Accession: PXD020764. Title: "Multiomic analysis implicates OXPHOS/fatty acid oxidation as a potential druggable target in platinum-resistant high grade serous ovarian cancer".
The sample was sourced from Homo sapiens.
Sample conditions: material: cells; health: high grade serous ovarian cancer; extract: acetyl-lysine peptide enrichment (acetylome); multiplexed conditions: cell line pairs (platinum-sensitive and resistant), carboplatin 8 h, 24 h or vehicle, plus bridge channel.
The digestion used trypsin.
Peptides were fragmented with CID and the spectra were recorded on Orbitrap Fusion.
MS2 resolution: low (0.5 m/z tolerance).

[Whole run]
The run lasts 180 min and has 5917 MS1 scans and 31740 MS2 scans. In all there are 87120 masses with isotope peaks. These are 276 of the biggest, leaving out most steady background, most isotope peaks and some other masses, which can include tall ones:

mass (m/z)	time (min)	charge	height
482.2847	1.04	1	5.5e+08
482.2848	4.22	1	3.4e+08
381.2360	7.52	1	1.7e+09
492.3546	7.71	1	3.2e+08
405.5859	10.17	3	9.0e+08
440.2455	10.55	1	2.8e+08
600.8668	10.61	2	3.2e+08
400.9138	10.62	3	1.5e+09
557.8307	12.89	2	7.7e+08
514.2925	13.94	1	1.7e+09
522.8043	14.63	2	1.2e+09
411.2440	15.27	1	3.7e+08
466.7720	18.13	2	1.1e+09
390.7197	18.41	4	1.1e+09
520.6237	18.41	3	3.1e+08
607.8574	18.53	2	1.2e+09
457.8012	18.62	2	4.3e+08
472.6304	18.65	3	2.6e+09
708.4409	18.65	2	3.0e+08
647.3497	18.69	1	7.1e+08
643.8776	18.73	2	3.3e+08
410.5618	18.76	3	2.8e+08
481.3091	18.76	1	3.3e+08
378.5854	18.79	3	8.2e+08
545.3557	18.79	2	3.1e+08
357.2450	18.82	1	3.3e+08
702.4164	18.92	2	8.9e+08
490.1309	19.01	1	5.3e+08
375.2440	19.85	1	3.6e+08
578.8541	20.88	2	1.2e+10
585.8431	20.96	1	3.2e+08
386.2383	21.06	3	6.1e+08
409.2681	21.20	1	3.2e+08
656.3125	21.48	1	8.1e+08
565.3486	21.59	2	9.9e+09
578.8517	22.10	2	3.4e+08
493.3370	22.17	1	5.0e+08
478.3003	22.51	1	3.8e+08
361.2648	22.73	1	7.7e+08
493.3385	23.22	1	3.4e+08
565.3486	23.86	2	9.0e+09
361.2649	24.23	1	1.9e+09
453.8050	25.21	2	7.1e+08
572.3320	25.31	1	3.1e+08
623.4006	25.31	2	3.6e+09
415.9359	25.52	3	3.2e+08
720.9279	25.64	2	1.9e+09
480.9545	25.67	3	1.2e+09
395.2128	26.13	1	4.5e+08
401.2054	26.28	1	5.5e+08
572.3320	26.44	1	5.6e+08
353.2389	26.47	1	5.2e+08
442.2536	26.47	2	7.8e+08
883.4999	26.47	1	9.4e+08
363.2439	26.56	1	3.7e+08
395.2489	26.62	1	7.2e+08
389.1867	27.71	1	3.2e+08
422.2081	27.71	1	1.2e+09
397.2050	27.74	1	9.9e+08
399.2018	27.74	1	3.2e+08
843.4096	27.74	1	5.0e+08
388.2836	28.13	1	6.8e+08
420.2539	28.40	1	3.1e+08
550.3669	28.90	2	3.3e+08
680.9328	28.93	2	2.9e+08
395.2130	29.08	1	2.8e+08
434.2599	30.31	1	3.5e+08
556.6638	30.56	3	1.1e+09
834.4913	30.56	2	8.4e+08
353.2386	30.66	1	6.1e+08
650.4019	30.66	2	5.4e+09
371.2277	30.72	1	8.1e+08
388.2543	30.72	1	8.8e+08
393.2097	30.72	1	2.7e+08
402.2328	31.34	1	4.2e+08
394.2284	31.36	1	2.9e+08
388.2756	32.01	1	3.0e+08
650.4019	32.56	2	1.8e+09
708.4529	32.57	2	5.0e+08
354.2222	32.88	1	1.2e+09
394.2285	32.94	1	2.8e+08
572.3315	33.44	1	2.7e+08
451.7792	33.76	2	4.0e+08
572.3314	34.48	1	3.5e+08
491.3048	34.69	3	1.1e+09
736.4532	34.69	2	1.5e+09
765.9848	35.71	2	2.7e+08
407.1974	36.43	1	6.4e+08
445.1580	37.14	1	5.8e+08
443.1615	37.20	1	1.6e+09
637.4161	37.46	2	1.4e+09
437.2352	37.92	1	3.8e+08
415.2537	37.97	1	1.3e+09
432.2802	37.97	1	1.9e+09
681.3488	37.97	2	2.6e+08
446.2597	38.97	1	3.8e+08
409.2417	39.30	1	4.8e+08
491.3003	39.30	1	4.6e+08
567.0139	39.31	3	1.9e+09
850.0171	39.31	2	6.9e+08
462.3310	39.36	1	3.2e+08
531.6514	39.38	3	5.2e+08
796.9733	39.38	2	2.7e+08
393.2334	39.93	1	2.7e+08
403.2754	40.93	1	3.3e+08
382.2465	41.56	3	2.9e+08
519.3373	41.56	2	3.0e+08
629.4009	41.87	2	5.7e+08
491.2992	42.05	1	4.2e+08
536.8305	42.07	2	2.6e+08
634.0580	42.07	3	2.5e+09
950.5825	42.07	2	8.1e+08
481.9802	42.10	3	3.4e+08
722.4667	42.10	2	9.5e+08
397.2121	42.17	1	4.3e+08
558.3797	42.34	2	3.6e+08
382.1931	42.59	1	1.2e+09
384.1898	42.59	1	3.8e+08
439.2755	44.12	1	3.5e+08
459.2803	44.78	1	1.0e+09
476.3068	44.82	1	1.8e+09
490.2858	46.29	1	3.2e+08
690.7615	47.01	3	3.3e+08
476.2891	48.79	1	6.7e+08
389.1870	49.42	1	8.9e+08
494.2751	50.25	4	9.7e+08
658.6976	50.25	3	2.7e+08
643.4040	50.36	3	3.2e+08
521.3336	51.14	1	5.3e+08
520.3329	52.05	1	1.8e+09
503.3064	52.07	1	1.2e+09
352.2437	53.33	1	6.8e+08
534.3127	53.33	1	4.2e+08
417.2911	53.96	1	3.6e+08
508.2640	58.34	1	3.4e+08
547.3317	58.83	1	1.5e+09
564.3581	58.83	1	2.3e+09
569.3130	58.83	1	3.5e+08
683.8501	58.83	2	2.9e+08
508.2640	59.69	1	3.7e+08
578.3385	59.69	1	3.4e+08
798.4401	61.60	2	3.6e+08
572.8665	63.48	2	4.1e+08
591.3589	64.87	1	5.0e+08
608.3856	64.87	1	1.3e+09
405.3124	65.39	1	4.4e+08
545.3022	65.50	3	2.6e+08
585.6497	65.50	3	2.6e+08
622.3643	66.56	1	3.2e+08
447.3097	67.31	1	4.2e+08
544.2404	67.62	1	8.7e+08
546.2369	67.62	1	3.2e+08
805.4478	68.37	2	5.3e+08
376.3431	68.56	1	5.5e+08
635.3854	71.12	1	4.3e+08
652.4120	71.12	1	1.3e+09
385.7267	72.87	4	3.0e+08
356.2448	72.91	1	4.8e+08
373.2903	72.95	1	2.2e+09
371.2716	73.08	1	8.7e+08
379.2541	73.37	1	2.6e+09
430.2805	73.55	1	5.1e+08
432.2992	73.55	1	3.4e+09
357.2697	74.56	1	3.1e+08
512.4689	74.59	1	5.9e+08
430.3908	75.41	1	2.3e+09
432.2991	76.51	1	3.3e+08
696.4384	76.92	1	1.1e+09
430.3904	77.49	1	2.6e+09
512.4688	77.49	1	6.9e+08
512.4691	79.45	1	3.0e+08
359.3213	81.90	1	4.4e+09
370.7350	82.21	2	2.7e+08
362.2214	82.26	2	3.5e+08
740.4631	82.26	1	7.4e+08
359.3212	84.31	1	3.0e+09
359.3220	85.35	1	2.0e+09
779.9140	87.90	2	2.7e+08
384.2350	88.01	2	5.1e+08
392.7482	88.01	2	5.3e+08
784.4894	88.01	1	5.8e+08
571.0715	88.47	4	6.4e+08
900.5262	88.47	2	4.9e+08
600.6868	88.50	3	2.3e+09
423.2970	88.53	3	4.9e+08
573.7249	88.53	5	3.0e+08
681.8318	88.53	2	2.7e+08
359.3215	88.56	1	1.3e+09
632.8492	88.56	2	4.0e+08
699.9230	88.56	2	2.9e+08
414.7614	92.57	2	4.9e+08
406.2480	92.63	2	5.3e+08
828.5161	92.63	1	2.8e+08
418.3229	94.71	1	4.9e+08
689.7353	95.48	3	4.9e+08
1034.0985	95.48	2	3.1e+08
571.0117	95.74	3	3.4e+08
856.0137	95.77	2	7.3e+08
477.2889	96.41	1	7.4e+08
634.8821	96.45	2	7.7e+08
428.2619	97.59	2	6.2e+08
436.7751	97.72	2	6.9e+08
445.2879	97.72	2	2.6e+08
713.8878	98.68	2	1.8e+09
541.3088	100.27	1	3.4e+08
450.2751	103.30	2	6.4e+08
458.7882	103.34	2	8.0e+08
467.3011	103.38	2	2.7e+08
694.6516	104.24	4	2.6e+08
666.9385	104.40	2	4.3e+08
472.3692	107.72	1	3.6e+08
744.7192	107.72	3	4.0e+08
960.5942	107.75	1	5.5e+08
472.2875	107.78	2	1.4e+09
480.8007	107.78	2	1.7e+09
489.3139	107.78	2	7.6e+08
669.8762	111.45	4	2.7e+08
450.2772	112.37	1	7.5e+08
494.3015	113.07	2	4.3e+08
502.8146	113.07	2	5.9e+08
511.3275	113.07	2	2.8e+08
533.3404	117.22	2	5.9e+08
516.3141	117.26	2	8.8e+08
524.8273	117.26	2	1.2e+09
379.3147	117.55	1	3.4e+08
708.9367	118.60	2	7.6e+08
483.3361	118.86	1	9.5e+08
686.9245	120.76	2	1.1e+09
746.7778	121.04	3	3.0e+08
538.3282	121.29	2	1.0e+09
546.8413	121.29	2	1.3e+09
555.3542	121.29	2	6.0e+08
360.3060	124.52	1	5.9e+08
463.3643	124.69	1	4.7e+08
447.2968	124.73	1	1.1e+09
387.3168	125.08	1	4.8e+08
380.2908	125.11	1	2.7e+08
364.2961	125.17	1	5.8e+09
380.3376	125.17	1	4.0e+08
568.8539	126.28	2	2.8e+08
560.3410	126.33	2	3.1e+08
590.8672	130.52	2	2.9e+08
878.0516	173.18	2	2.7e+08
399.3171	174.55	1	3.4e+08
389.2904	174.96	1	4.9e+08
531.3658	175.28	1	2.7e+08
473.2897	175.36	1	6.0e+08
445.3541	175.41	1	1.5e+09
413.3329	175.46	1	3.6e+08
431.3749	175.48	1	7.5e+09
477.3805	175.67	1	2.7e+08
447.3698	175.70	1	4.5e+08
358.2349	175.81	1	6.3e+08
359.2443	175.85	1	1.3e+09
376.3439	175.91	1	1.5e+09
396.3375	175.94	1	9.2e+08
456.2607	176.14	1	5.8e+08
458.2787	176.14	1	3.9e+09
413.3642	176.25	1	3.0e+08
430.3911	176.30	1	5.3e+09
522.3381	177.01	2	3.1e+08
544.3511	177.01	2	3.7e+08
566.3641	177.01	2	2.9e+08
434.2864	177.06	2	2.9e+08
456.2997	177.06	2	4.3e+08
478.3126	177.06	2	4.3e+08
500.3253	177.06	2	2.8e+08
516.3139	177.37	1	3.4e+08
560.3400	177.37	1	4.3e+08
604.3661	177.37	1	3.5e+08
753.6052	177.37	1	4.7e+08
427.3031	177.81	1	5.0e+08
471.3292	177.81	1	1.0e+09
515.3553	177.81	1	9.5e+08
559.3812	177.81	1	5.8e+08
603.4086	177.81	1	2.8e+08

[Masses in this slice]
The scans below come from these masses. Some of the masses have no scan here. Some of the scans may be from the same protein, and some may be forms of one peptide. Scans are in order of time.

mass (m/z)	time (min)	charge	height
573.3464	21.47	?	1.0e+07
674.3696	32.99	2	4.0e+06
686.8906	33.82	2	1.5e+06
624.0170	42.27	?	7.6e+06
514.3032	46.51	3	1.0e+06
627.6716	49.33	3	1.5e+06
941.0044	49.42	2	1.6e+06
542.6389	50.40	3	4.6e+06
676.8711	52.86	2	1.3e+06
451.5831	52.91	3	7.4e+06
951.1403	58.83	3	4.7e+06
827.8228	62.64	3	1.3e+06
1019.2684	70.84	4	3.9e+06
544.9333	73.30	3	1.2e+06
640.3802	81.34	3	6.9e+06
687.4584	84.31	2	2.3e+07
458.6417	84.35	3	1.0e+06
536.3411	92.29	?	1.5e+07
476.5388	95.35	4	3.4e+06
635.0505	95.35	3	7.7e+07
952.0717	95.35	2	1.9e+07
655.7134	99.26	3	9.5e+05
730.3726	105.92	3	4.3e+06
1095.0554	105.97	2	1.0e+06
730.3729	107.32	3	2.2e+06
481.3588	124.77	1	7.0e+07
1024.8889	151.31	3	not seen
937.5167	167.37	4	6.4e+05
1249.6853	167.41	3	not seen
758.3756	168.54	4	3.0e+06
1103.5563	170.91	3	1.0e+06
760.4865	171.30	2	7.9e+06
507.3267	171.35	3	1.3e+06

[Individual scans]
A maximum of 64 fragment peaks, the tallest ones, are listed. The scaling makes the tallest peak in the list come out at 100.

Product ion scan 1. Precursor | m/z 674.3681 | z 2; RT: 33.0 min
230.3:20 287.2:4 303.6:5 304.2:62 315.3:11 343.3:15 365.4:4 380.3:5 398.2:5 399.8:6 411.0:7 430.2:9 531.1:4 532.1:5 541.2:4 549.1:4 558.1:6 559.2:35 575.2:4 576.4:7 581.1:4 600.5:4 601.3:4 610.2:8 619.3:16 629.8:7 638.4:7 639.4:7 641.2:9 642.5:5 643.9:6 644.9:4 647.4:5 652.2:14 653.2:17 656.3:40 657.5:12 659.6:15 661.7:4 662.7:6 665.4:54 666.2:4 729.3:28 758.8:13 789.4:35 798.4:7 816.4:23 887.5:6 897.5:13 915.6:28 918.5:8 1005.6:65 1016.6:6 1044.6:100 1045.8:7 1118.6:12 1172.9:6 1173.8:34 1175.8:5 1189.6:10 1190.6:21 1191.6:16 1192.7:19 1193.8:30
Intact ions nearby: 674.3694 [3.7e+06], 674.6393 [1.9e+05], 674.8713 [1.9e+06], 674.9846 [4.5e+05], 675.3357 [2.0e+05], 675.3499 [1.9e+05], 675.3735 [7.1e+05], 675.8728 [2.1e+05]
Rank 1: [TMT6plex]-LSEK[Acetyl]SVEER
Estimated probability: 0.99
Alternative assignments: none found
Protein: Lamina-associated polypeptide 2, isoform alpha (TMPO, P42166)
Marked peaks:
- 287.2: y2-NH3
- 304.2: y2
- 315.3: a1
- 343.3: b1
- 430.2: b2
- 541.2: b3-H2O
- 559.2: b3
- 619.3: y5
- 665.4: parent-H2O 2+
- 729.3: b4
- 789.4: y6
- 798.4: b5-H2O
- 816.4: b5
- 887.5: a6
- 897.5: b6-H2O
- 915.6: b6
- 918.5: y7
- 1005.6: y8
- 1016.6: a7
- 1044.6: b7
- 1045.8: b7 isotope
- 1173.8: b8

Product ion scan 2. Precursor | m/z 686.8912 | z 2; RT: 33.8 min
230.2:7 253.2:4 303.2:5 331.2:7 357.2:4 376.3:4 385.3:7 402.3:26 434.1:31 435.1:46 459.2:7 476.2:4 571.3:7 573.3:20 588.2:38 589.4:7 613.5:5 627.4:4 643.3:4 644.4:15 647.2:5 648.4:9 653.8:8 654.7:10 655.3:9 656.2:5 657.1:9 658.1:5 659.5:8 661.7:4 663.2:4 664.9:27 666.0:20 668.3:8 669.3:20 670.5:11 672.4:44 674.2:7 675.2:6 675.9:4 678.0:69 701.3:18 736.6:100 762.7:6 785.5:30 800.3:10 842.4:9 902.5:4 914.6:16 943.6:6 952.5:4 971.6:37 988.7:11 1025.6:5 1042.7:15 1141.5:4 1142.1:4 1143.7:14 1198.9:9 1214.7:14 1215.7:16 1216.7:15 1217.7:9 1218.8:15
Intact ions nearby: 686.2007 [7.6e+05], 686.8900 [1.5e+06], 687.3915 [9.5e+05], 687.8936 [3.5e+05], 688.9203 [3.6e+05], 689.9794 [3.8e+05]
Rank 1: [TMT6plex]-TQNVLGEK[Acetyl]GR
Estimated probability: 0.99
Alternative assignments: none found
Protein: Small ribosomal subunit protein uS3 (RPS3, P23396)
Marked peaks:
- 303.2: a1
- 331.2: b1
- 385.3: y3-NH3
- 402.3: y3
- 459.2: b2
- 573.3: b3
- 588.2: y5
- 644.4: a4
- 655.3: b4-NH3
- 656.2: b4-NH3 isotope
- 672.4: b4
- 678.0: parent-H2O 2+
- 701.3: y6
- 785.5: b5
- 800.3: y7
- 842.4: b6
- 914.6: y8
- 943.6: a7
- 971.6: b7
- 1025.6: y9-NH3
- 1042.7: y9

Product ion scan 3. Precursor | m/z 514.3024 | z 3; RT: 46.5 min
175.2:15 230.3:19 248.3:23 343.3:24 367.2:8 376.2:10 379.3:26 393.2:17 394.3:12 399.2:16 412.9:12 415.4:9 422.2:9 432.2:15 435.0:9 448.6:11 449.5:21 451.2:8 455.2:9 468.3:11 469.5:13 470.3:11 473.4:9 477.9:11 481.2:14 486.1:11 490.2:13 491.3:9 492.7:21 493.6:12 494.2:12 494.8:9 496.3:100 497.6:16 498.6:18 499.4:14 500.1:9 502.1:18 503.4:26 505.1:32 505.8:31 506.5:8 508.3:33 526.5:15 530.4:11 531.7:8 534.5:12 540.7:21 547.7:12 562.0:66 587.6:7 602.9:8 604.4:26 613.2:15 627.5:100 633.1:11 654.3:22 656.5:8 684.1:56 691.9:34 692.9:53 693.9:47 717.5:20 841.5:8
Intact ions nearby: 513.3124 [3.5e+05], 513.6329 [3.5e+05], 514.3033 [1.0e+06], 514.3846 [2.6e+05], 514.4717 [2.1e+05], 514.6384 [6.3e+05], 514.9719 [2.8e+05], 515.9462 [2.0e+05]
Rank 1: [TMT6plex]-NRGPK[Acetyl]LNAMLR
Estimated probability: 0.95
Alternative assignments: none found
Protein: Breast cancer type 1 susceptibility protein (BRCA1, P38398)
Marked peaks:
- 175.2: y1
- 412.9: b5 2+
- 469.5: b6 2+
- 490.2: y4
- 508.3: parent-H2O 3+
- 526.5: b7 2+
- 562.0: b8 2+
- 604.4: y5
- 627.5: b9 2+
- 654.3: b4
- 684.1: b10 2+
- 717.5: y6

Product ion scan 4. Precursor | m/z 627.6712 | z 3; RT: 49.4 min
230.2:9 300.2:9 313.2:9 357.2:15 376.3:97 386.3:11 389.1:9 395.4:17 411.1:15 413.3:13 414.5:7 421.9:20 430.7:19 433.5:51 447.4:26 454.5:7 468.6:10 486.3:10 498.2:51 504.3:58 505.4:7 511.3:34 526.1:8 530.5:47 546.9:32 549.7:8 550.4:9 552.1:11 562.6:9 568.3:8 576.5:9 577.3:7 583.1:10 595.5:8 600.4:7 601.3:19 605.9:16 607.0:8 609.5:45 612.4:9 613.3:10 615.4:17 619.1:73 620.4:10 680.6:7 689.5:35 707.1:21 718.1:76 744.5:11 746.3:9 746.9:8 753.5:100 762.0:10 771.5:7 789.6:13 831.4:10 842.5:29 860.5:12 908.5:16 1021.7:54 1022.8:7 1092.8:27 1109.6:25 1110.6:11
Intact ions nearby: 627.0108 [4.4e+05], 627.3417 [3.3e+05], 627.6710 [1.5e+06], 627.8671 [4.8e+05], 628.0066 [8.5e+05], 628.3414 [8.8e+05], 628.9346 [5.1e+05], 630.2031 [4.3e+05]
Rank 1: [TMT6plex]-EYEAEGIAK[Acetyl]DGAK[TMT6plex]
Estimated probability: 0.99
Alternative assignments: none found
Protein: Methylcrotonoyl-CoA carboxylase beta chain, mitochondrial (MCCC2, Q9HCC0)
Marked peaks:
- 376.3: y1
- 395.4: y5 2+
- 411.1: y10 3+
- 430.7: y6 2+
- 447.4: y2
- 504.3: y3
- 505.4: y3 isotope
- 511.3: b7 2+
- 546.9: b8 2+
- 689.5: b10 2+
- 718.1: b11 2+
- 744.5: b12-H2O 2+
- 753.5: b12 2+
- 762.0: y12 2+
- 771.5: y5-H2O
- 789.6: y5
- 860.5: y6
- 908.5: b6
- 1021.7: b7
- 1022.8: b7 isotope
- 1092.8: b8

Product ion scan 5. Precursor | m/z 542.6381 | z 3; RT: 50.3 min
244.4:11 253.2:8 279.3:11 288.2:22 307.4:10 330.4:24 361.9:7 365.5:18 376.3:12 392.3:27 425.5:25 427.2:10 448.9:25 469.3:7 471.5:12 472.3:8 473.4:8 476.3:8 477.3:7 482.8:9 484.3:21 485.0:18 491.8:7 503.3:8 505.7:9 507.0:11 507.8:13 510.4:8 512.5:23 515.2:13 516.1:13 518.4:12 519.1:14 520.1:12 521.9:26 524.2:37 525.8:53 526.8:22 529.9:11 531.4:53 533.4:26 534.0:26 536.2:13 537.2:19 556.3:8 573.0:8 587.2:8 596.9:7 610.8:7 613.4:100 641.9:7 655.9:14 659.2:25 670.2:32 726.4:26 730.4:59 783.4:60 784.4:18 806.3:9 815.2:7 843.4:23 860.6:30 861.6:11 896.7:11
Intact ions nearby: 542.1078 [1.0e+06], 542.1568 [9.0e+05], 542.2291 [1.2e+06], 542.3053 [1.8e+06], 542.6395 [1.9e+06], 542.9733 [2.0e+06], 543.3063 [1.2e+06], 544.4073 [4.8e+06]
Rank 1: [TMT6plex]-ETAQAIK[Acetyl]GMHIR
Estimated probability: 0.99
Alternative assignments: none found
Protein: Large ribosomal subunit protein uL22 (RPL17, P18621)
Marked peaks:
- 288.2: y2
- 392.3: y6 2+
- 448.9: y7 2+
- 484.3: y8 2+
- 503.3: a3
- 531.4: b3
- 556.3: y4
- 613.4: y5
- 659.2: b4
- 670.2: b10 2+
- 726.4: b11 2+
- 730.4: b5
- 783.4: y6
- 784.4: y6 isotope
- 843.4: b6
- 896.7: y7

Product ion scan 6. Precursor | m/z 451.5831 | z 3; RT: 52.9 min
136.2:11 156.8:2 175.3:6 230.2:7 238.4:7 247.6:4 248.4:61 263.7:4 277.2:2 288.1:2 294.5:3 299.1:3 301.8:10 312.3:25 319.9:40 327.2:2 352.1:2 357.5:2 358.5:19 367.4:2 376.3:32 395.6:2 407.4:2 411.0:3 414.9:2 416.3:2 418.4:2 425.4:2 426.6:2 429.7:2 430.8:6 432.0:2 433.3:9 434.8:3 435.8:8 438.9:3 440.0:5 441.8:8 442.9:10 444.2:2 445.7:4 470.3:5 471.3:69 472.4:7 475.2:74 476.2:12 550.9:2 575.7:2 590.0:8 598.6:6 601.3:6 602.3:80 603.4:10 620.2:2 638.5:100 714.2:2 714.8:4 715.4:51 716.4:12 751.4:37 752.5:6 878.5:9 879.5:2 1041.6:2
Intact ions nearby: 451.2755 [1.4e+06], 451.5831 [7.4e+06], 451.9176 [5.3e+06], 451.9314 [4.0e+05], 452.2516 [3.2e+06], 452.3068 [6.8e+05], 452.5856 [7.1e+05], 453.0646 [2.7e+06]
Rank 1: [TMT6plex]-QLMLYYHR
Estimated probability: 0.99
Alternative assignments: none found
Protein: Cilia- and flagella-associated protein 298 (CFAP298, P57076)
Marked peaks:
- 136.2: imm. Y
- 175.3: y1
- 238.4: y3 2+
- 301.8: b3 2+
- 312.3: y2
- 319.9: y4 2+
- 358.5: b4 2+
- 376.3: y5 2+
- 430.8: b5-H2O 2+
- 440.0: b5 2+
- 441.8: y6 2+
- 471.3: b2
- 472.4: b2 isotope
- 475.2: y3
- 476.2: y3 isotope
- 590.0: b7 2+
- 602.3: b3
- 603.4: b3 isotope
- 638.5: y4
- 715.4: b4
- 716.4: b4 isotope
- 751.4: y5
- 752.5: y5 isotope
- 878.5: b5
- 879.5: b5 isotope
- 1041.6: b6

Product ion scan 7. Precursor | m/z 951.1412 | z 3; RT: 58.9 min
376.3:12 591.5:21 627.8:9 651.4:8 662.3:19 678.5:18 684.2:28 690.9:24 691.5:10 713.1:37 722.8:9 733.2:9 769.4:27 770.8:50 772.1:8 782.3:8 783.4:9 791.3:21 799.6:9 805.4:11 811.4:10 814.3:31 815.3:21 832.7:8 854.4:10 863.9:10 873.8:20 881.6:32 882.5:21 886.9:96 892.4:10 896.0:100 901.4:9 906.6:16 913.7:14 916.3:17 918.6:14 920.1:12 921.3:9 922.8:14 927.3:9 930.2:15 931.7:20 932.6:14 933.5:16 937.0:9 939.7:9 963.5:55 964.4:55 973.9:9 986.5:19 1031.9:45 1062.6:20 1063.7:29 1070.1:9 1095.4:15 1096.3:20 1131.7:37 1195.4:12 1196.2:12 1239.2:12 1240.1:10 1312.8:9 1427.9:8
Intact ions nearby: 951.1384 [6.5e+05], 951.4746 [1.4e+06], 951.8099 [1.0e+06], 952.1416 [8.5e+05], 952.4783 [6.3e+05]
Rank 1: [TMT6plex]-HQGVMVGMGQK[Acetyl]DSYVGDEAQSK[TMT6plex]
Estimated probability: 0.99
Alternative assignments: none found
Protein: Actin, cytoplasmic 2 (ACTG1, P63261) (or a close relative)
Marked peaks:
- 376.3: y1
- 591.5: y3
- 627.8: b10 2+
- 651.4: b4
- 662.3: y4
- 690.9: y17 3+
- 713.1: b11 2+
- 770.8: b12 2+
- 782.3: b5
- 791.3: y5
- 799.6: y12 2+
- 814.3: b13 2+
- 881.6: b6
- 882.5: b6 isotope
- 886.9: b14-H2O 2+ or b14-NH3 2+
- 892.4: y14 2+
- 906.6: y6
- 963.5: y7
- 964.4: b16-H2O 2+
- 973.9: b16 2+
- 1062.6: y8
- 1095.4: b18 2+
- 1195.4: b20 2+
- 1312.8: y10
- 1427.9: y11

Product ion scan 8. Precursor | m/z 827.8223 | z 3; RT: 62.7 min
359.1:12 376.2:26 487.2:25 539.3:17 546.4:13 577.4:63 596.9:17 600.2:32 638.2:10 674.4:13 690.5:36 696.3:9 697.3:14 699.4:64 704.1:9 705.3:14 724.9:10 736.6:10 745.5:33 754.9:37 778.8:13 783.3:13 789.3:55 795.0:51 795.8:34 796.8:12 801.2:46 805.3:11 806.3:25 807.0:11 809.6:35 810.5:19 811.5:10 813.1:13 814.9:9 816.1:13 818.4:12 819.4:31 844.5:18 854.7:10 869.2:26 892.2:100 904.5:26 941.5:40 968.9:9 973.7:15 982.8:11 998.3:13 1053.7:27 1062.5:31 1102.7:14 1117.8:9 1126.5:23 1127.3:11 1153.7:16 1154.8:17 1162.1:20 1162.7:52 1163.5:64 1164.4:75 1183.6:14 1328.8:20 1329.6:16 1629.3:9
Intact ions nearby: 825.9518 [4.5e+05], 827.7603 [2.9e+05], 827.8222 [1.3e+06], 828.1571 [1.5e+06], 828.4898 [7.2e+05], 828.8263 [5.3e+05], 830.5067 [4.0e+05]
Rank 1: [TMT6plex]-EQIVPK[TMT6plex]PEEEVAQK[Acetyl]K[TMT6plex]
Estimated probability: 0.99
Alternative assignments: none found
Protein: Large ribosomal subunit protein uL22 (RPL17, P18621)
Marked peaks:
- 359.1: b1
- 376.2: y1
- 487.2: b2
- 546.4: y2
- 577.4: b6 2+
- 600.2: b3
- 674.4: y3
- 690.5: b8 2+
- 699.4: b4
- 745.5: y4
- 754.9: b9 2+
- 819.4: b10 2+
- 844.5: y5
- 869.2: b11 2+
- 892.2: y11 2+
- 904.5: b12 2+
- 941.5: y12 2+
- 968.9: b13 2+
- 998.3: y13 2+
- 1053.7: b14 2+
- 1062.5: y14 2+
- 1102.7: y7
- 1153.7: b6
- 1328.8: y9

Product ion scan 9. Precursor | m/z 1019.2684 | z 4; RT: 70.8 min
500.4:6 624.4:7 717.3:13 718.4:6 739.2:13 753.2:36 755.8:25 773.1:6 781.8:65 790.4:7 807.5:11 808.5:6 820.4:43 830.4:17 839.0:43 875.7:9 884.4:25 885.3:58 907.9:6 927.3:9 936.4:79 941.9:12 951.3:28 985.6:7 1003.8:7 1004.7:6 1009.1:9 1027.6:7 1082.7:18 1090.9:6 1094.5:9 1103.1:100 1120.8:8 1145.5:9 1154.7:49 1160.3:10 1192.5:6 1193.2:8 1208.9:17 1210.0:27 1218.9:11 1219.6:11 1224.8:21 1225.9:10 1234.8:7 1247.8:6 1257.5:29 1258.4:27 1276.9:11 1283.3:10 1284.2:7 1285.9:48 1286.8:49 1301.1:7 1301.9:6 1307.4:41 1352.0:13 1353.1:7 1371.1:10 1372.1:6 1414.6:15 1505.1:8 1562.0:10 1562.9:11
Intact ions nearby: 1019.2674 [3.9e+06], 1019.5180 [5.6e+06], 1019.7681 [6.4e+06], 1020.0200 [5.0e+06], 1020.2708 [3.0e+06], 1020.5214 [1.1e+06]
Rank 1: [TMT6plex]-NRPPLPAGTNSK[Acetyl]GPPDFSSDEEREPTPVLGSGAAAAGR
Estimated probability: 0.99
Alternative assignments: none found
Protein: Lamina-associated polypeptide 2, isoform alpha (TMPO, P42166)
Marked peaks:
- 500.4: b2
- 624.4: b10 2+
- 717.3: y9
- 718.4: y9 isotope
- 753.2: b12 2+
- 781.8: b13 2+
- 790.4: b5-NH3
- 807.5: b5
- 808.5: b5 isotope
- 820.4: y17 2+
- 830.4: y10
- 884.4: y18 2+
- 936.4: b16 2+
- 941.9: y19 2+
- 985.6: y20 2+
- 1160.3: y23 2+
- 1192.5: y36 3+
- 1208.9: y24 2+
- 1218.9: b21 2+
- 1219.6: a10
- 1224.8: y14
- 1225.9: y14 isotope
- 1247.8: b10
- 1257.5: y25 2+
- 1283.3: b22 2+
- 1285.9: y26 2+
- 1371.1: y27 2+
- 1414.6: y28 2+
- 1562.0: b13
- 1562.9: b13 isotope

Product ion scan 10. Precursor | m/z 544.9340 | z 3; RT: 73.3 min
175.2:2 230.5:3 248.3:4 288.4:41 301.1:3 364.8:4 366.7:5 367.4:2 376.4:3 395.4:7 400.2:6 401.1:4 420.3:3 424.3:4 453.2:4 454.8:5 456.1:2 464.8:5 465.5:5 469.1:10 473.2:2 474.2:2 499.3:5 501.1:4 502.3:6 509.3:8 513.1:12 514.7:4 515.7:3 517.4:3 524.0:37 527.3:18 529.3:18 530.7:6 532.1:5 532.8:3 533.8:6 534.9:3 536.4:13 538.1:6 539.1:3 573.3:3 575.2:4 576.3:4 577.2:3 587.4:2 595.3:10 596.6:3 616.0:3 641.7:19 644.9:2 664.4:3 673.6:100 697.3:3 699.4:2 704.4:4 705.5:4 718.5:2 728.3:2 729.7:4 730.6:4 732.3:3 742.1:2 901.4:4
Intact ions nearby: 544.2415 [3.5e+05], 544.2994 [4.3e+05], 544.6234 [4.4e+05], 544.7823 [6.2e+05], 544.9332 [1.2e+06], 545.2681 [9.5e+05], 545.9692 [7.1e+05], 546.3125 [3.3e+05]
Rank 1: [TMT6plex]-AYMHGFFM[Oxidation]DIR
Estimated probability: 0.99
Alternative assignments: none found
Protein: Nucleolar protein 10 (NOL10, Q9BSC4)
Marked peaks:
- 175.2: y1
- 288.4: y2
- 469.1: b6 2+
- 595.3: b3
- 673.6: b9 2+
- 697.3: y5

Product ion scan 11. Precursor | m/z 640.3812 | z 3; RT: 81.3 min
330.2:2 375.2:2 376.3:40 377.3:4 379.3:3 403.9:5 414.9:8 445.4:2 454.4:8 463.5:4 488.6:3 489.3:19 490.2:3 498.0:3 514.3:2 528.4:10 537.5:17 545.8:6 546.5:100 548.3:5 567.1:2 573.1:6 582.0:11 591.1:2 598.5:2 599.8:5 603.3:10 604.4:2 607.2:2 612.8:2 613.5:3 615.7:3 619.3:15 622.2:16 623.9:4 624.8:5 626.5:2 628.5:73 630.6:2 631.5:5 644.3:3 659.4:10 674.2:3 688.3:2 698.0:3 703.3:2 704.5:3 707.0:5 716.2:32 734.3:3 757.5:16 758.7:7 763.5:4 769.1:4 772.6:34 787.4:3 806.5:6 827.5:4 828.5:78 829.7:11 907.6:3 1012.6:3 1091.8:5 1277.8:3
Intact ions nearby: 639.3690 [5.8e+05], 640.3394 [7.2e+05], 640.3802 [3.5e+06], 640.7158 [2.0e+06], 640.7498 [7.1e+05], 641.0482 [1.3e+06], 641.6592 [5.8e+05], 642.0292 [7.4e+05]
Rank 1: [TMT6plex]-EITALAPSTM[Oxidation]K[Acetyl]IK[TMT6plex]
Estimated probability: 0.99
Alternative assignments: none found
Protein: Actin, cytoplasmic 2 (ACTG1, P63261) (or a close relative)
Marked peaks:
- 376.3: y1
- 377.3: y1 isotope
- 414.9: b6 2+
- 489.3: y2
- 490.2: y2 isotope
- 537.5: y7-H2O 2+
- 546.5: y7 2+
- 548.3: b9-H2O 2+
- 582.0: y8 2+
- 622.2: b10-H2O 2+ or b10-NH3 2+
- 644.3: b4
- 659.4: y3
- 716.2: b11 2+
- 757.5: b5
- 772.6: b12 2+
- 806.5: y4
- 828.5: b6
- 829.7: b6 isotope
- 1012.6: b8

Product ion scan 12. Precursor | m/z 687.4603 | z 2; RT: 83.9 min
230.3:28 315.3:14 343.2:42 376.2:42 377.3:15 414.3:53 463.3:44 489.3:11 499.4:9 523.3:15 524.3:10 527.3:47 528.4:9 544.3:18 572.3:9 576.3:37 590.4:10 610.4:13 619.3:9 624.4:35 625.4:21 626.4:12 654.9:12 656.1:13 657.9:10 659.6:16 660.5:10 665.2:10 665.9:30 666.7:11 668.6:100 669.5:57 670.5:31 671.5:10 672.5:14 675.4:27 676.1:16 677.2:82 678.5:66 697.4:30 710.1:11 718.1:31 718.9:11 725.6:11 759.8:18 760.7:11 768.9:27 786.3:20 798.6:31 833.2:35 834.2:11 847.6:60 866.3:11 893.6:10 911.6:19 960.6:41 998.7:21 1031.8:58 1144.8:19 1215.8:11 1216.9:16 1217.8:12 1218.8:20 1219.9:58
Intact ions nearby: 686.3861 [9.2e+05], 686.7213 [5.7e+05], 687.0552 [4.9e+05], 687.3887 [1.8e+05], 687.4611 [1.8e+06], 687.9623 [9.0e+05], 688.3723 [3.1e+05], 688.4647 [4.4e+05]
Rank 1: [TMT6plex]-LALK[Acetyl]TLSK[TMT6plex]
Estimated probability: 0.99
Alternative assignments: none found
Protein: Proteasome adapter and scaffold protein ECM29 (ECPAS, Q5VYK3) (or a close relative)
Marked peaks:
- 315.3: a1
- 343.2: b1
- 376.2: y1
- 377.3: y1 isotope
- 414.3: b2
- 463.3: y2
- 499.4: a3
- 527.3: b3
- 528.4: b3 isotope
- 576.3: y3
- 678.5: parent-H2O 2+
- 697.4: b4
- 798.6: b5
- 847.6: y5
- 893.6: b6-H2O
- 911.6: b6
- 960.6: y6
- 998.7: b7
- 1031.8: y7

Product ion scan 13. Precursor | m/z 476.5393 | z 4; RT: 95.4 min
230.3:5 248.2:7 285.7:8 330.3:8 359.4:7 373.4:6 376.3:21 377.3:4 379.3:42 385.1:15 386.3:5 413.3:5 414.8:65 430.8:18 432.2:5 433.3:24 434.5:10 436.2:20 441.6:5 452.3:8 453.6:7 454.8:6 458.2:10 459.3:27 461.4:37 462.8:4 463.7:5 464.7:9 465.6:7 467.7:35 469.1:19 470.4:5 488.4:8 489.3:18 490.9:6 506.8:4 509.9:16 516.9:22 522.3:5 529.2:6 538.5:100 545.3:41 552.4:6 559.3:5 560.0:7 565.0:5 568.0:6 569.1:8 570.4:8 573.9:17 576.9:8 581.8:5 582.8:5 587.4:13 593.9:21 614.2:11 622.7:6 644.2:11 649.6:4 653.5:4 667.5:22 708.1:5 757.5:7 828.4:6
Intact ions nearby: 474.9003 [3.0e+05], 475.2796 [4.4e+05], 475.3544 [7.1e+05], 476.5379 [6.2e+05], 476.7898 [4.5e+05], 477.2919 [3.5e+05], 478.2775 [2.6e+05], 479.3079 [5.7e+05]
Relative to scan 11, this peptide measures about 15.99 Da lighter. Recurring here: scan 11's b4, b5, b6, b6 2+, y1 and y2. Shifted by that mass, divided by the ion's charge: scan 11's y7 2+ to 538.5, y8 2+ to 573.9.
Rank 1: [TMT6plex]-EITALAPSTMK[Acetyl]IK[TMT6plex]
Estimated probability: 0.99
Alternative assignments: none found
Protein: Actin, cytoplasmic 2 (ACTG1, P63261) (or a close relative)
Marked peaks:
- 376.3: y1
- 377.3: y1 isotope
- 379.3: b5 2+
- 414.8: b6 2+
- 489.3: y2
- 538.5: y7 2+
- 545.3: a3
- 573.9: y8 2+
- 644.2: b4
- 757.5: b5
- 828.4: b6

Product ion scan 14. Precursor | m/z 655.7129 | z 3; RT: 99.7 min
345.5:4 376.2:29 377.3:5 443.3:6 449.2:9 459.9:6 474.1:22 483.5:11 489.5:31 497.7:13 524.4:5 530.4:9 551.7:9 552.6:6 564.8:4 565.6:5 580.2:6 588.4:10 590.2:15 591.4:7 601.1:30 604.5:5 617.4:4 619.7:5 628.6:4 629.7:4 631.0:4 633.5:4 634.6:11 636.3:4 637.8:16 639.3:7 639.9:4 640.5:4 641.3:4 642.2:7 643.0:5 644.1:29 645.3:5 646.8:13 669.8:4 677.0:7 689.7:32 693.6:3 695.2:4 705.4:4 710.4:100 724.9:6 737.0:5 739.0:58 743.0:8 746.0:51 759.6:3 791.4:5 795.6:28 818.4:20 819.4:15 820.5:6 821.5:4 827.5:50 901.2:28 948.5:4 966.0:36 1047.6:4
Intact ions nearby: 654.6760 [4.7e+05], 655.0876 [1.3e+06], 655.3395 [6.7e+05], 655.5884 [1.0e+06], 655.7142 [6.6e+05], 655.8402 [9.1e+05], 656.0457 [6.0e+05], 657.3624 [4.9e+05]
Rank 1: [TMT6plex]-GGTLFGGEVC[Carbamidomethyl]K[Acetyl]VIK[TMT6plex]
Estimated probability: 0.75
Alternative assignments: anything else (prob. 0.25)
Protein: Lamina-associated polypeptide 2, isoform alpha (TMPO, P42166), if the peptide is right
Marked peaks:
- 376.2: y1
- 377.3: y1 isotope
- 489.5: y2
- 530.4: a4
- 588.4: y3
- 631.0: y9 2+
- 689.7: b11 2+
- 705.4: b5
- 739.0: b12 2+
- 795.6: b13 2+
- 948.5: b8
- 1047.6: b9

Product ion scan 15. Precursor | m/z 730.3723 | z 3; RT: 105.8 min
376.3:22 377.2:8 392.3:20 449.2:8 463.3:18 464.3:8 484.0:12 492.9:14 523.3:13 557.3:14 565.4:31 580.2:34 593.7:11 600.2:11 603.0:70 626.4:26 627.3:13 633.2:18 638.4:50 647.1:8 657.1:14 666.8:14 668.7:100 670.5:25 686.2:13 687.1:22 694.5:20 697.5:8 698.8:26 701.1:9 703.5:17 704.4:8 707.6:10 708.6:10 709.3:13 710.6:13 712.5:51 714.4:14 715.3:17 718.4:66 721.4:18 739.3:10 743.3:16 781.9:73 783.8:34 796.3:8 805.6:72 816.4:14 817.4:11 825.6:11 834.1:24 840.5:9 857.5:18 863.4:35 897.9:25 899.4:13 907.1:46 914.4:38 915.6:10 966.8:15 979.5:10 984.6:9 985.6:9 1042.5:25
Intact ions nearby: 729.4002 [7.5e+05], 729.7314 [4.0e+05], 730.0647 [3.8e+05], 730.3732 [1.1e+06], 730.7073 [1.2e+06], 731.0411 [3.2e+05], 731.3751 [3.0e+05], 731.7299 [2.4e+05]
Rank 1: [TMT6plex]-ITLIIGGSYGAGNYGMC[Carbamidomethyl]GR
Estimated probability: 0.99
Alternative assignments: none found
Protein: Methylcrotonoyl-CoA carboxylase beta chain, mitochondrial (MCCC2, Q9HCC0)
Marked peaks:
- 392.3: y3
- 523.3: y4
- 565.4: b9-H2O 2+
- 580.2: y5
- 603.0: b10 2+
- 638.4: b11 2+
- 647.1: y12 2+
- 670.5: b4
- 743.3: y6
- 783.8: b5
- 796.3: b14-H2O 2+
- 805.6: b14 2+
- 834.1: b15 2+
- 840.5: b6 or y7-NH3
- 857.5: y7
- 897.9: b7
- 914.4: y8
- 979.5: b17 2+
- 984.6: b8
- 1042.5: y10

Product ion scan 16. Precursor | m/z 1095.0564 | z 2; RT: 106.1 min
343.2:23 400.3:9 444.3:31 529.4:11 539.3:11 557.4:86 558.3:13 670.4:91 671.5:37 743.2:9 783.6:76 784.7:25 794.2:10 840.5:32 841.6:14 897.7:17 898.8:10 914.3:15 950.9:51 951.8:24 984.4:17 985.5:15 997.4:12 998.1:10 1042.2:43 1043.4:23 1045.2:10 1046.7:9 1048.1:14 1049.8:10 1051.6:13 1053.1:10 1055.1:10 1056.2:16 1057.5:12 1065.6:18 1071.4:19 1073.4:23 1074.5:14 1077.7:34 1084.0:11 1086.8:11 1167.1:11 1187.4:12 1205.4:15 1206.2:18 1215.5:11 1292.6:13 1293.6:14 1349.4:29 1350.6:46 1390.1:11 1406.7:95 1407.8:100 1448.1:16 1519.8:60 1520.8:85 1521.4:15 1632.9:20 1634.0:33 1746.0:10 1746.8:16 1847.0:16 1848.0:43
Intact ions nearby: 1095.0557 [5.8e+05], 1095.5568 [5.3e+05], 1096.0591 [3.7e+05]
The same neutral mass as scan 15, in a different charge state and at about the same time. Recurring here: that scan's b4, b5, b7, y6, y8 and y10.
Rank 1: [TMT6plex]-ITLIIGGSYGAGNYGMC[Carbamidomethyl]GR
Estimated probability: 0.99
Alternative assignments: none found
Protein: Methylcrotonoyl-CoA carboxylase beta chain, mitochondrial (MCCC2, Q9HCC0)
Marked peaks:
- 343.2: b1
- 444.3: b2
- 529.4: a3
- 539.3: b3-H2O
- 557.4: b3
- 558.3: b3 isotope
- 670.4: b4
- 671.5: b4 isotope
- 743.2: y6
- 783.6: b5
- 784.7: b5 isotope
- 840.5: b6
- 841.6: b6 isotope
- 897.7: b7
- 898.8: b7 isotope
- 914.3: y8
- 1042.2: y10
- 1205.4: y11
- 1292.6: y12
- 1349.4: y13
- 1406.7: y14
- 1407.8: y14 isotope
- 1519.8: y15
- 1632.9: y16
- 1847.0: y18

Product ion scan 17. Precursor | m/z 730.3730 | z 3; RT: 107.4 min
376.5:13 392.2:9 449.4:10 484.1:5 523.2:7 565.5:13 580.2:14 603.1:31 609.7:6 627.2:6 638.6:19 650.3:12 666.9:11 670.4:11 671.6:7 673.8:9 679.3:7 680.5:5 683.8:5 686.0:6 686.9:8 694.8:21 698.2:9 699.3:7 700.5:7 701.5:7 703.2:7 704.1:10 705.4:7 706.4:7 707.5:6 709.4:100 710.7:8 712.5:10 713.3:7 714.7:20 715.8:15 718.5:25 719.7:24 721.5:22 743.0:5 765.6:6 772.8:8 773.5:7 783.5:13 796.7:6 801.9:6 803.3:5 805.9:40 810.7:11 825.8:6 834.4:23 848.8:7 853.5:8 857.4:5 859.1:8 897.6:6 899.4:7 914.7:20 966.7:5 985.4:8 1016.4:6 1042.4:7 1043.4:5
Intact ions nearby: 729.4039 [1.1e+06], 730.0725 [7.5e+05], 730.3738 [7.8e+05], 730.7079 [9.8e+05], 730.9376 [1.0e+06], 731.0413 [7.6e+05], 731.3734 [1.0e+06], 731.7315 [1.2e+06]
The same neutral mass as scan 16, in a different charge state. Shared peaks include scan 16's b4, b5, b7 and y10.
Rank 1: [TMT6plex]-ITLIIGGSYGAGNYGMC[Carbamidomethyl]GR
Estimated probability: 0.99
Alternative assignments: none found
Protein: Methylcrotonoyl-CoA carboxylase beta chain, mitochondrial (MCCC2, Q9HCC0)
Marked peaks:
- 392.2: y3
- 523.2: y4
- 565.5: b9-H2O 2+
- 580.2: y5
- 603.1: b10 2+ or y11 2+
- 638.6: b11 2+
- 670.4: b4
- 704.1: y14 2+
- 765.6: b5-H2O
- 783.5: b5
- 805.9: b14 2+
- 834.4: b15 2+
- 857.4: y7
- 897.6: b7
- 899.4: b16 2+
- 966.7: b8-H2O
- 985.4: y9
- 1042.4: y10
- 1043.4: y10 isotope

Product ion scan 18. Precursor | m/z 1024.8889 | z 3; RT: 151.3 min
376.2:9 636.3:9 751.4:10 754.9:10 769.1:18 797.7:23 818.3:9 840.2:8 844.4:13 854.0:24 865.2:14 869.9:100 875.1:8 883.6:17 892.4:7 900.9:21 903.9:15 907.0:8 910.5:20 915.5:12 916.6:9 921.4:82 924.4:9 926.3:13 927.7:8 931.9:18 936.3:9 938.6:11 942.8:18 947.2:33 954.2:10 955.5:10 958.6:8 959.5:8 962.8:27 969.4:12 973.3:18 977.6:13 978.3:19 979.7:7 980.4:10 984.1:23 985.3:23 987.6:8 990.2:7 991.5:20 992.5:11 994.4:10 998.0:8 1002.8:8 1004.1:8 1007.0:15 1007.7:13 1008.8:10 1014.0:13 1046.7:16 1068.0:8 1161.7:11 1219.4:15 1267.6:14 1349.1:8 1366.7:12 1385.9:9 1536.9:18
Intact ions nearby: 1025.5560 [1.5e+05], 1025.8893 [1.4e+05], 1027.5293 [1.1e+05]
Rank 1: [TMT6plex]-GILTLK[Acetyl]YPIEHGIVTNWDDMEK[TMT6plex]
Estimated probability: 0.90
Alternative assignments: none found
Protein: Actin, cytoplasmic 2 (ACTG1, P63261) (or a close relative)
Marked peaks:
- 376.2: y1
- 636.3: y3
- 751.4: y4
- 769.1: y11 2+ or b11 2+
- 797.7: b12 2+
- 854.0: b13 2+
- 903.9: b14 2+
- 954.2: b15 2+
- 958.6: y14 2+
- 1007.0: y15 2+
- 1161.7: b18 2+
- 1219.4: b19 2+
- 1267.6: y8
- 1349.1: b21 2+
- 1366.7: y9
- 1536.9: b11 or y11

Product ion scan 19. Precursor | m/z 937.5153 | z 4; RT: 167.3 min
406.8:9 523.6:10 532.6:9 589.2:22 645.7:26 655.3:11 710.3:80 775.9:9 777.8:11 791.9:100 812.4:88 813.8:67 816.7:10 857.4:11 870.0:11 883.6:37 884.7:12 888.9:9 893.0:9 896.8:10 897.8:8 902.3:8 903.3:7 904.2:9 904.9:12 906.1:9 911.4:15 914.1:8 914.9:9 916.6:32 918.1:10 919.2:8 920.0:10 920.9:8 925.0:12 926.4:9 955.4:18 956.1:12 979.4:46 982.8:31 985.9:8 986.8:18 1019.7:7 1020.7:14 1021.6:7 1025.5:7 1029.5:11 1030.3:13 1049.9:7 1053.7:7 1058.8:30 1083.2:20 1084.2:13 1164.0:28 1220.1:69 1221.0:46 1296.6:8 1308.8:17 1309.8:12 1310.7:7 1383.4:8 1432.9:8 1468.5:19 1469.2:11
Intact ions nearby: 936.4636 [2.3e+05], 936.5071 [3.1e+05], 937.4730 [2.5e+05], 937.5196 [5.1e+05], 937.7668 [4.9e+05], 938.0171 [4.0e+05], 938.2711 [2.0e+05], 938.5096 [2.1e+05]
Rank 1: [TMT6plex]-LLHIN[Deamidated]ATALLEYPEYSGPLLPASAVAPGPSALDR
Estimated probability: 0.75
Alternative assignments: anything else (prob. 0.25)
Protein: FAST kinase domain-containing protein 4 (TBRG4, Q969Z0), if the peptide is right
Marked peaks:
- 406.8: y8 2+
- 710.3: b11 2+
- 791.9: b12 2+
- 812.4: y8
- 816.7: y17 2+
- 883.6: y9
- 884.7: y9 isotope
- 888.9: y19 2+
- 982.8: y10
- 986.8: b15 2+
- 1025.5: y21-H2O 2+
- 1030.3: b16 2+
- 1053.7: y11
- 1058.8: b17 2+
- 1083.2: y22 2+
- 1164.0: b19 2+
- 1220.1: b20 2+
- 1308.8: y14
- 1309.8: y14 isotope
- 1383.4: b24 2+
- 1432.9: b25 2+
- 1468.5: b26 2+

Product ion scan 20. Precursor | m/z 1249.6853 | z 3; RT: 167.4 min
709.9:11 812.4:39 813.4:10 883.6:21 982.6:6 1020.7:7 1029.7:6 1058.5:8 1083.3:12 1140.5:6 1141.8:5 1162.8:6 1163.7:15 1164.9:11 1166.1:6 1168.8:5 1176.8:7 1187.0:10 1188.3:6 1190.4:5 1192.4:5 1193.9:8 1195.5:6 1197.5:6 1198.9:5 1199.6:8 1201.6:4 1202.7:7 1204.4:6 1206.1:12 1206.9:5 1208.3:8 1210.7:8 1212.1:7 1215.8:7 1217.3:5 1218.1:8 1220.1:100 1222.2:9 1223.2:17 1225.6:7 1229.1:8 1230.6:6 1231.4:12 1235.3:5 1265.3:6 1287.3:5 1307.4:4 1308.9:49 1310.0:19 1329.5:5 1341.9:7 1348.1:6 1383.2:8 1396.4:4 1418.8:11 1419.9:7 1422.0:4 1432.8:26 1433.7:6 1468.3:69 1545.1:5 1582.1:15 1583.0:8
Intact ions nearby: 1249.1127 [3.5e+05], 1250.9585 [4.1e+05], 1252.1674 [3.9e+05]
Rank 1: [TMT6plex]-LLHIN[Deamidated]ATALLEYPEYSGPLLPASAVAPGPSALDR
Estimated probability: 0.60
Alternative assignments: [TMT6plex]-LLHINATALLEYPEYSGPLLPASAVAPGPSALDR isolated at M+1 (prob. 0.30)
The 1 Da shift has two readings: isotope or deamidation.
Protein: FAST kinase domain-containing protein 4 (TBRG4, Q969Z0)
Marked peaks for the first candidate:
- 812.4: y8
- 813.4: y8 isotope
- 883.6: y9
- 982.6: y10
- 1058.5: b17 2+
- 1083.3: y22 2+
- 1163.7: b19 2+
- 1220.1: b20 2+
- 1308.9: y14
- 1310.0: y14 isotope
- 1348.1: b23 2+
- 1422.0: y15
- 1432.8: b25 2+
- 1468.3: b26 2+

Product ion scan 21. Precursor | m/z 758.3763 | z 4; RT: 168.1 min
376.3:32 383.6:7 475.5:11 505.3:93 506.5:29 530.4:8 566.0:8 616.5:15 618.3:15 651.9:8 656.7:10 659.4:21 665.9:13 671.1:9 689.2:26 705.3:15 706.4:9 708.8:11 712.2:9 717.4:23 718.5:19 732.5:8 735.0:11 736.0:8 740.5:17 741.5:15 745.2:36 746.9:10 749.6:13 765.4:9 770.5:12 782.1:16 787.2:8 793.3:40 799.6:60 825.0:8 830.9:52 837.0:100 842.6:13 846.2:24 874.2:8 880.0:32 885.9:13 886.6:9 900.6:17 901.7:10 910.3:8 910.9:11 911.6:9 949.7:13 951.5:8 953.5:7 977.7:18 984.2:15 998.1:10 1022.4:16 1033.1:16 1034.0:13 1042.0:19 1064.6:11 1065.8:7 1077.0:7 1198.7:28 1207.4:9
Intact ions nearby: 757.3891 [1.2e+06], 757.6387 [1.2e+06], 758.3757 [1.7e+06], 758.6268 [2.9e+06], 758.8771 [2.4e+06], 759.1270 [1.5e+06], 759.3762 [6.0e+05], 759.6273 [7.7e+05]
Rank 1: no confident match

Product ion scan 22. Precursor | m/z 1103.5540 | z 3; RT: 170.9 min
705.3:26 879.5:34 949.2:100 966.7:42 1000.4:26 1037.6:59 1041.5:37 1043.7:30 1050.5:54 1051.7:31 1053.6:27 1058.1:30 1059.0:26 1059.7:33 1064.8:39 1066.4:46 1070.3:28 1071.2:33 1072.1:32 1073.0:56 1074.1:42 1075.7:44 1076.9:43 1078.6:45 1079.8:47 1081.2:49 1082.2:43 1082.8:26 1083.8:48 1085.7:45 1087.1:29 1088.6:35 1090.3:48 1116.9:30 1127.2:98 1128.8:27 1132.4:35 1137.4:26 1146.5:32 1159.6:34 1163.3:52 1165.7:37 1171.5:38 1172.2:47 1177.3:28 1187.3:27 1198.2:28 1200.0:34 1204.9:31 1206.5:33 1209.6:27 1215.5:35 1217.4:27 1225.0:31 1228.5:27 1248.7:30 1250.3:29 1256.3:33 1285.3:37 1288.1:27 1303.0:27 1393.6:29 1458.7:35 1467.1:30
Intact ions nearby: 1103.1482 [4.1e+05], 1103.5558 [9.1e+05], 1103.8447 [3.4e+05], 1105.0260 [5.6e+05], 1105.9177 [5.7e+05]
Rank 1: [TMT6plex]-EK[Acetyl]LC[Carbamidomethyl]YVALDFEQEMATAASSSSLEK[TMT6plex] isolated at M+1
Estimated probability: 0.80
Alternative assignments: anything else (prob. 0.20)
Protein: Actin, cytoplasmic 2 (ACTG1, P63261) (or a close relative), if the peptide is right
Marked peaks:
- 705.3: y4
- 879.5: y6
- 949.2: b13 2+
- 966.7: y7
- 1037.6: y8
- 1064.8: b6
- 1087.1: y18 2+
- 1209.6: y10
- 1215.5: b19 2+
- 1248.7: b8
- 1393.6: b23-H2O 2+
- 1467.1: b24 2+ or y24-NH3 2+

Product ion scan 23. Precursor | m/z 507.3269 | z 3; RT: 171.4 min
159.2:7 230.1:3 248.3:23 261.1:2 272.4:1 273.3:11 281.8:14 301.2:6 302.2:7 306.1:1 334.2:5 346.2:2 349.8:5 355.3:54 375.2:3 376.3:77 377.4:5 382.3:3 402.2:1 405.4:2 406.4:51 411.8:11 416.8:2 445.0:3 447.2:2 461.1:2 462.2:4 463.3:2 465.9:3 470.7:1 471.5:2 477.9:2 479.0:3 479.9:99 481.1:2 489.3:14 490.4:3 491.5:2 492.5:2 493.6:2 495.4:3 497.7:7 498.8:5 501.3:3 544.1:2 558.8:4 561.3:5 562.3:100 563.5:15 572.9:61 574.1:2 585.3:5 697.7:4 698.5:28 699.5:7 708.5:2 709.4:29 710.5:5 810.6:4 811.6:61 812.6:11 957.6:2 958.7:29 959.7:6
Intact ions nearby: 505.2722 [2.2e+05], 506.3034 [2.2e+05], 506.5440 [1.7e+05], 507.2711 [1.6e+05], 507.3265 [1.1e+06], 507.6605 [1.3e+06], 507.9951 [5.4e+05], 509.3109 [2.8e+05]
Rank 1: [TMT6plex]-ELILLFWK[TMT6plex]
Estimated probability: 0.99
Alternative assignments: none found
Protein: Epithelial splicing regulatory protein 1 (ESRP1, Q6NXG1)
Marked peaks:
- 159.2: imm. W
- 281.8: y2 2+
- 349.8: b4 2+
- 355.3: y3 2+
- 376.3: y1
- 377.4: y1 isotope
- 406.4: b5 2+
- 411.8: y4 2+
- 479.9: b6 2+
- 562.3: y2
- 563.5: y2 isotope
- 572.9: b7 2+
- 585.3: b3
- 698.5: b4
- 699.5: b4 isotope
- 709.4: y3
- 710.5: y3 isotope
- 811.6: b5
- 812.6: b5 isotope
- 958.7: b6
- 959.7: b6 isotope

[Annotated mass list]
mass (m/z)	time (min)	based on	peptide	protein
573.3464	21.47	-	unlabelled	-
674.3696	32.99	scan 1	[TMT6plex]-LSEK[Acetyl]SVEER	TMPO
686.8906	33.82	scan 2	[TMT6plex]-TQNVLGEK[Acetyl]GR	RPS3
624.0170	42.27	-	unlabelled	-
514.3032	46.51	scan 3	[TMT6plex]-NRGPK[Acetyl]LNAMLR	BRCA1
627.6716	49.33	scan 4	[TMT6plex]-EYEAEGIAK[Acetyl]DGAK[TMT6plex]	MCCC2
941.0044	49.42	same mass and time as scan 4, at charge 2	[TMT6plex]-EYEAEGIAK[Acetyl]DGAK[TMT6plex]	MCCC2
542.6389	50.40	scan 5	[TMT6plex]-ETAQAIK[Acetyl]GMHIR	RPL17
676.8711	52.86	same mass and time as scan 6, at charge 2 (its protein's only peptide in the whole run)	[TMT6plex]-QLMLYYHR	CFAP298 (rests on one peptide)
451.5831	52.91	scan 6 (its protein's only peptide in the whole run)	[TMT6plex]-QLMLYYHR	CFAP298 (rests on one peptide)
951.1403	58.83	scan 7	[TMT6plex]-HQGVMVGMGQK[Acetyl]DSYVGDEAQSK[TMT6plex]	ACTG1 (or a close relative)
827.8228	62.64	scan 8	[TMT6plex]-EQIVPK[TMT6plex]PEEEVAQK[Acetyl]K[TMT6plex]	RPL17
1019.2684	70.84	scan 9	[TMT6plex]-NRPPLPAGTNSK[Acetyl]GPPDFSSDEEREPTPVLGSGAAAAGR	TMPO
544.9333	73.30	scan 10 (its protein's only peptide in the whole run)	[TMT6plex]-AYMHGFFM[Oxidation]DIR	NOL10 (rests on one peptide)
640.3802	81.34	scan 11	[TMT6plex]-EITALAPSTM[Oxidation]K[Acetyl]IK[TMT6plex]	ACTG1 (or a close relative)
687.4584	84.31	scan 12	[TMT6plex]-LALK[Acetyl]TLSK[TMT6plex]	ECPAS (or a close relative)
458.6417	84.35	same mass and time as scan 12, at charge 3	[TMT6plex]-LALK[Acetyl]TLSK[TMT6plex]	ECPAS (or a close relative)
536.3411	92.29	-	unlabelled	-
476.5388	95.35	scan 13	[TMT6plex]-EITALAPSTMK[Acetyl]IK[TMT6plex]	ACTG1 (or a close relative)
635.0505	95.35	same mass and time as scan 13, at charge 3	[TMT6plex]-EITALAPSTMK[Acetyl]IK[TMT6plex]	ACTG1 (or a close relative)
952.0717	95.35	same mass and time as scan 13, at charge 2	[TMT6plex]-EITALAPSTMK[Acetyl]IK[TMT6plex]	ACTG1 (or a close relative)
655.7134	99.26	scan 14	[TMT6plex]-GGTLFGGEVC[Carbamidomethyl]K[Acetyl]VIK[TMT6plex] (uncertain)	TMPO, if the peptide is right
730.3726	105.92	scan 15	[TMT6plex]-ITLIIGGSYGAGNYGMC[Carbamidomethyl]GR	MCCC2
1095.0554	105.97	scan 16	[TMT6plex]-ITLIIGGSYGAGNYGMC[Carbamidomethyl]GR	MCCC2
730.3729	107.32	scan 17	[TMT6plex]-ITLIIGGSYGAGNYGMC[Carbamidomethyl]GR	MCCC2
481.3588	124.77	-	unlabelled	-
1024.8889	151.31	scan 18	[TMT6plex]-GILTLK[Acetyl]YPIEHGIVTNWDDMEK[TMT6plex]	ACTG1 (or a close relative)
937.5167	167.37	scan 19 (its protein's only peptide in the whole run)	[TMT6plex]-LLHIN[Deamidated]ATALLEYPEYSGPLLPASAVAPGPSALDR (uncertain)	TBRG4, if the peptide is right (rests on one peptide)
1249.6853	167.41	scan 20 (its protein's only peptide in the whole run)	[TMT6plex]-LLHIN[Deamidated]ATALLEYPEYSGPLLPASAVAPGPSALDR (uncertain)	TBRG4 (rests on one peptide)
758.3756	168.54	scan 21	unlabelled	-
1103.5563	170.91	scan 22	[TMT6plex]-EK[Acetyl]LC[Carbamidomethyl]YVALDFEQEMATAASSSSLEK[TMT6plex] isolated at M+1 (uncertain)	ACTG1 (or a close relative), if the peptide is right
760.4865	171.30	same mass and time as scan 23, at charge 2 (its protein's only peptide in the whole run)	[TMT6plex]-ELILLFWK[TMT6plex]	ESRP1 (rests on one peptide)
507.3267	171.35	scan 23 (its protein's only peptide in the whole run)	[TMT6plex]-ELILLFWK[TMT6plex]	ESRP1 (rests on one peptide)

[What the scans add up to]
- Scans 1 and 9: 2 peptides of Lamina-associated polypeptide 2, isoform alpha (TMPO, P42166). These scans cover residues 49-86 and 432-440 of its 694 residues. Scan 14 may belong here too.
- Scans 4, 15, 16 and 17: 2 peptides of Methylcrotonoyl-CoA carboxylase beta chain, mitochondrial (MCCC2, Q9HCC0). These scans cover residues 412-424 and 437-455 of its 563 residues.
- Scans 5 and 8: 2 peptides of Large ribosomal subunit protein uL22 (RPL17, P18621). These scans cover residues 31-42 and 154-168 of its 184 residues.
- Scans 7, 11, 13 and 18: 3 peptides of Actin, cytoplasmic 2 (ACTG1, P63261). These scans cover residues 40-61, 63-84 and 316-328 of its 375 residues. Each could also come from a close relative. Scan 22 may belong here too.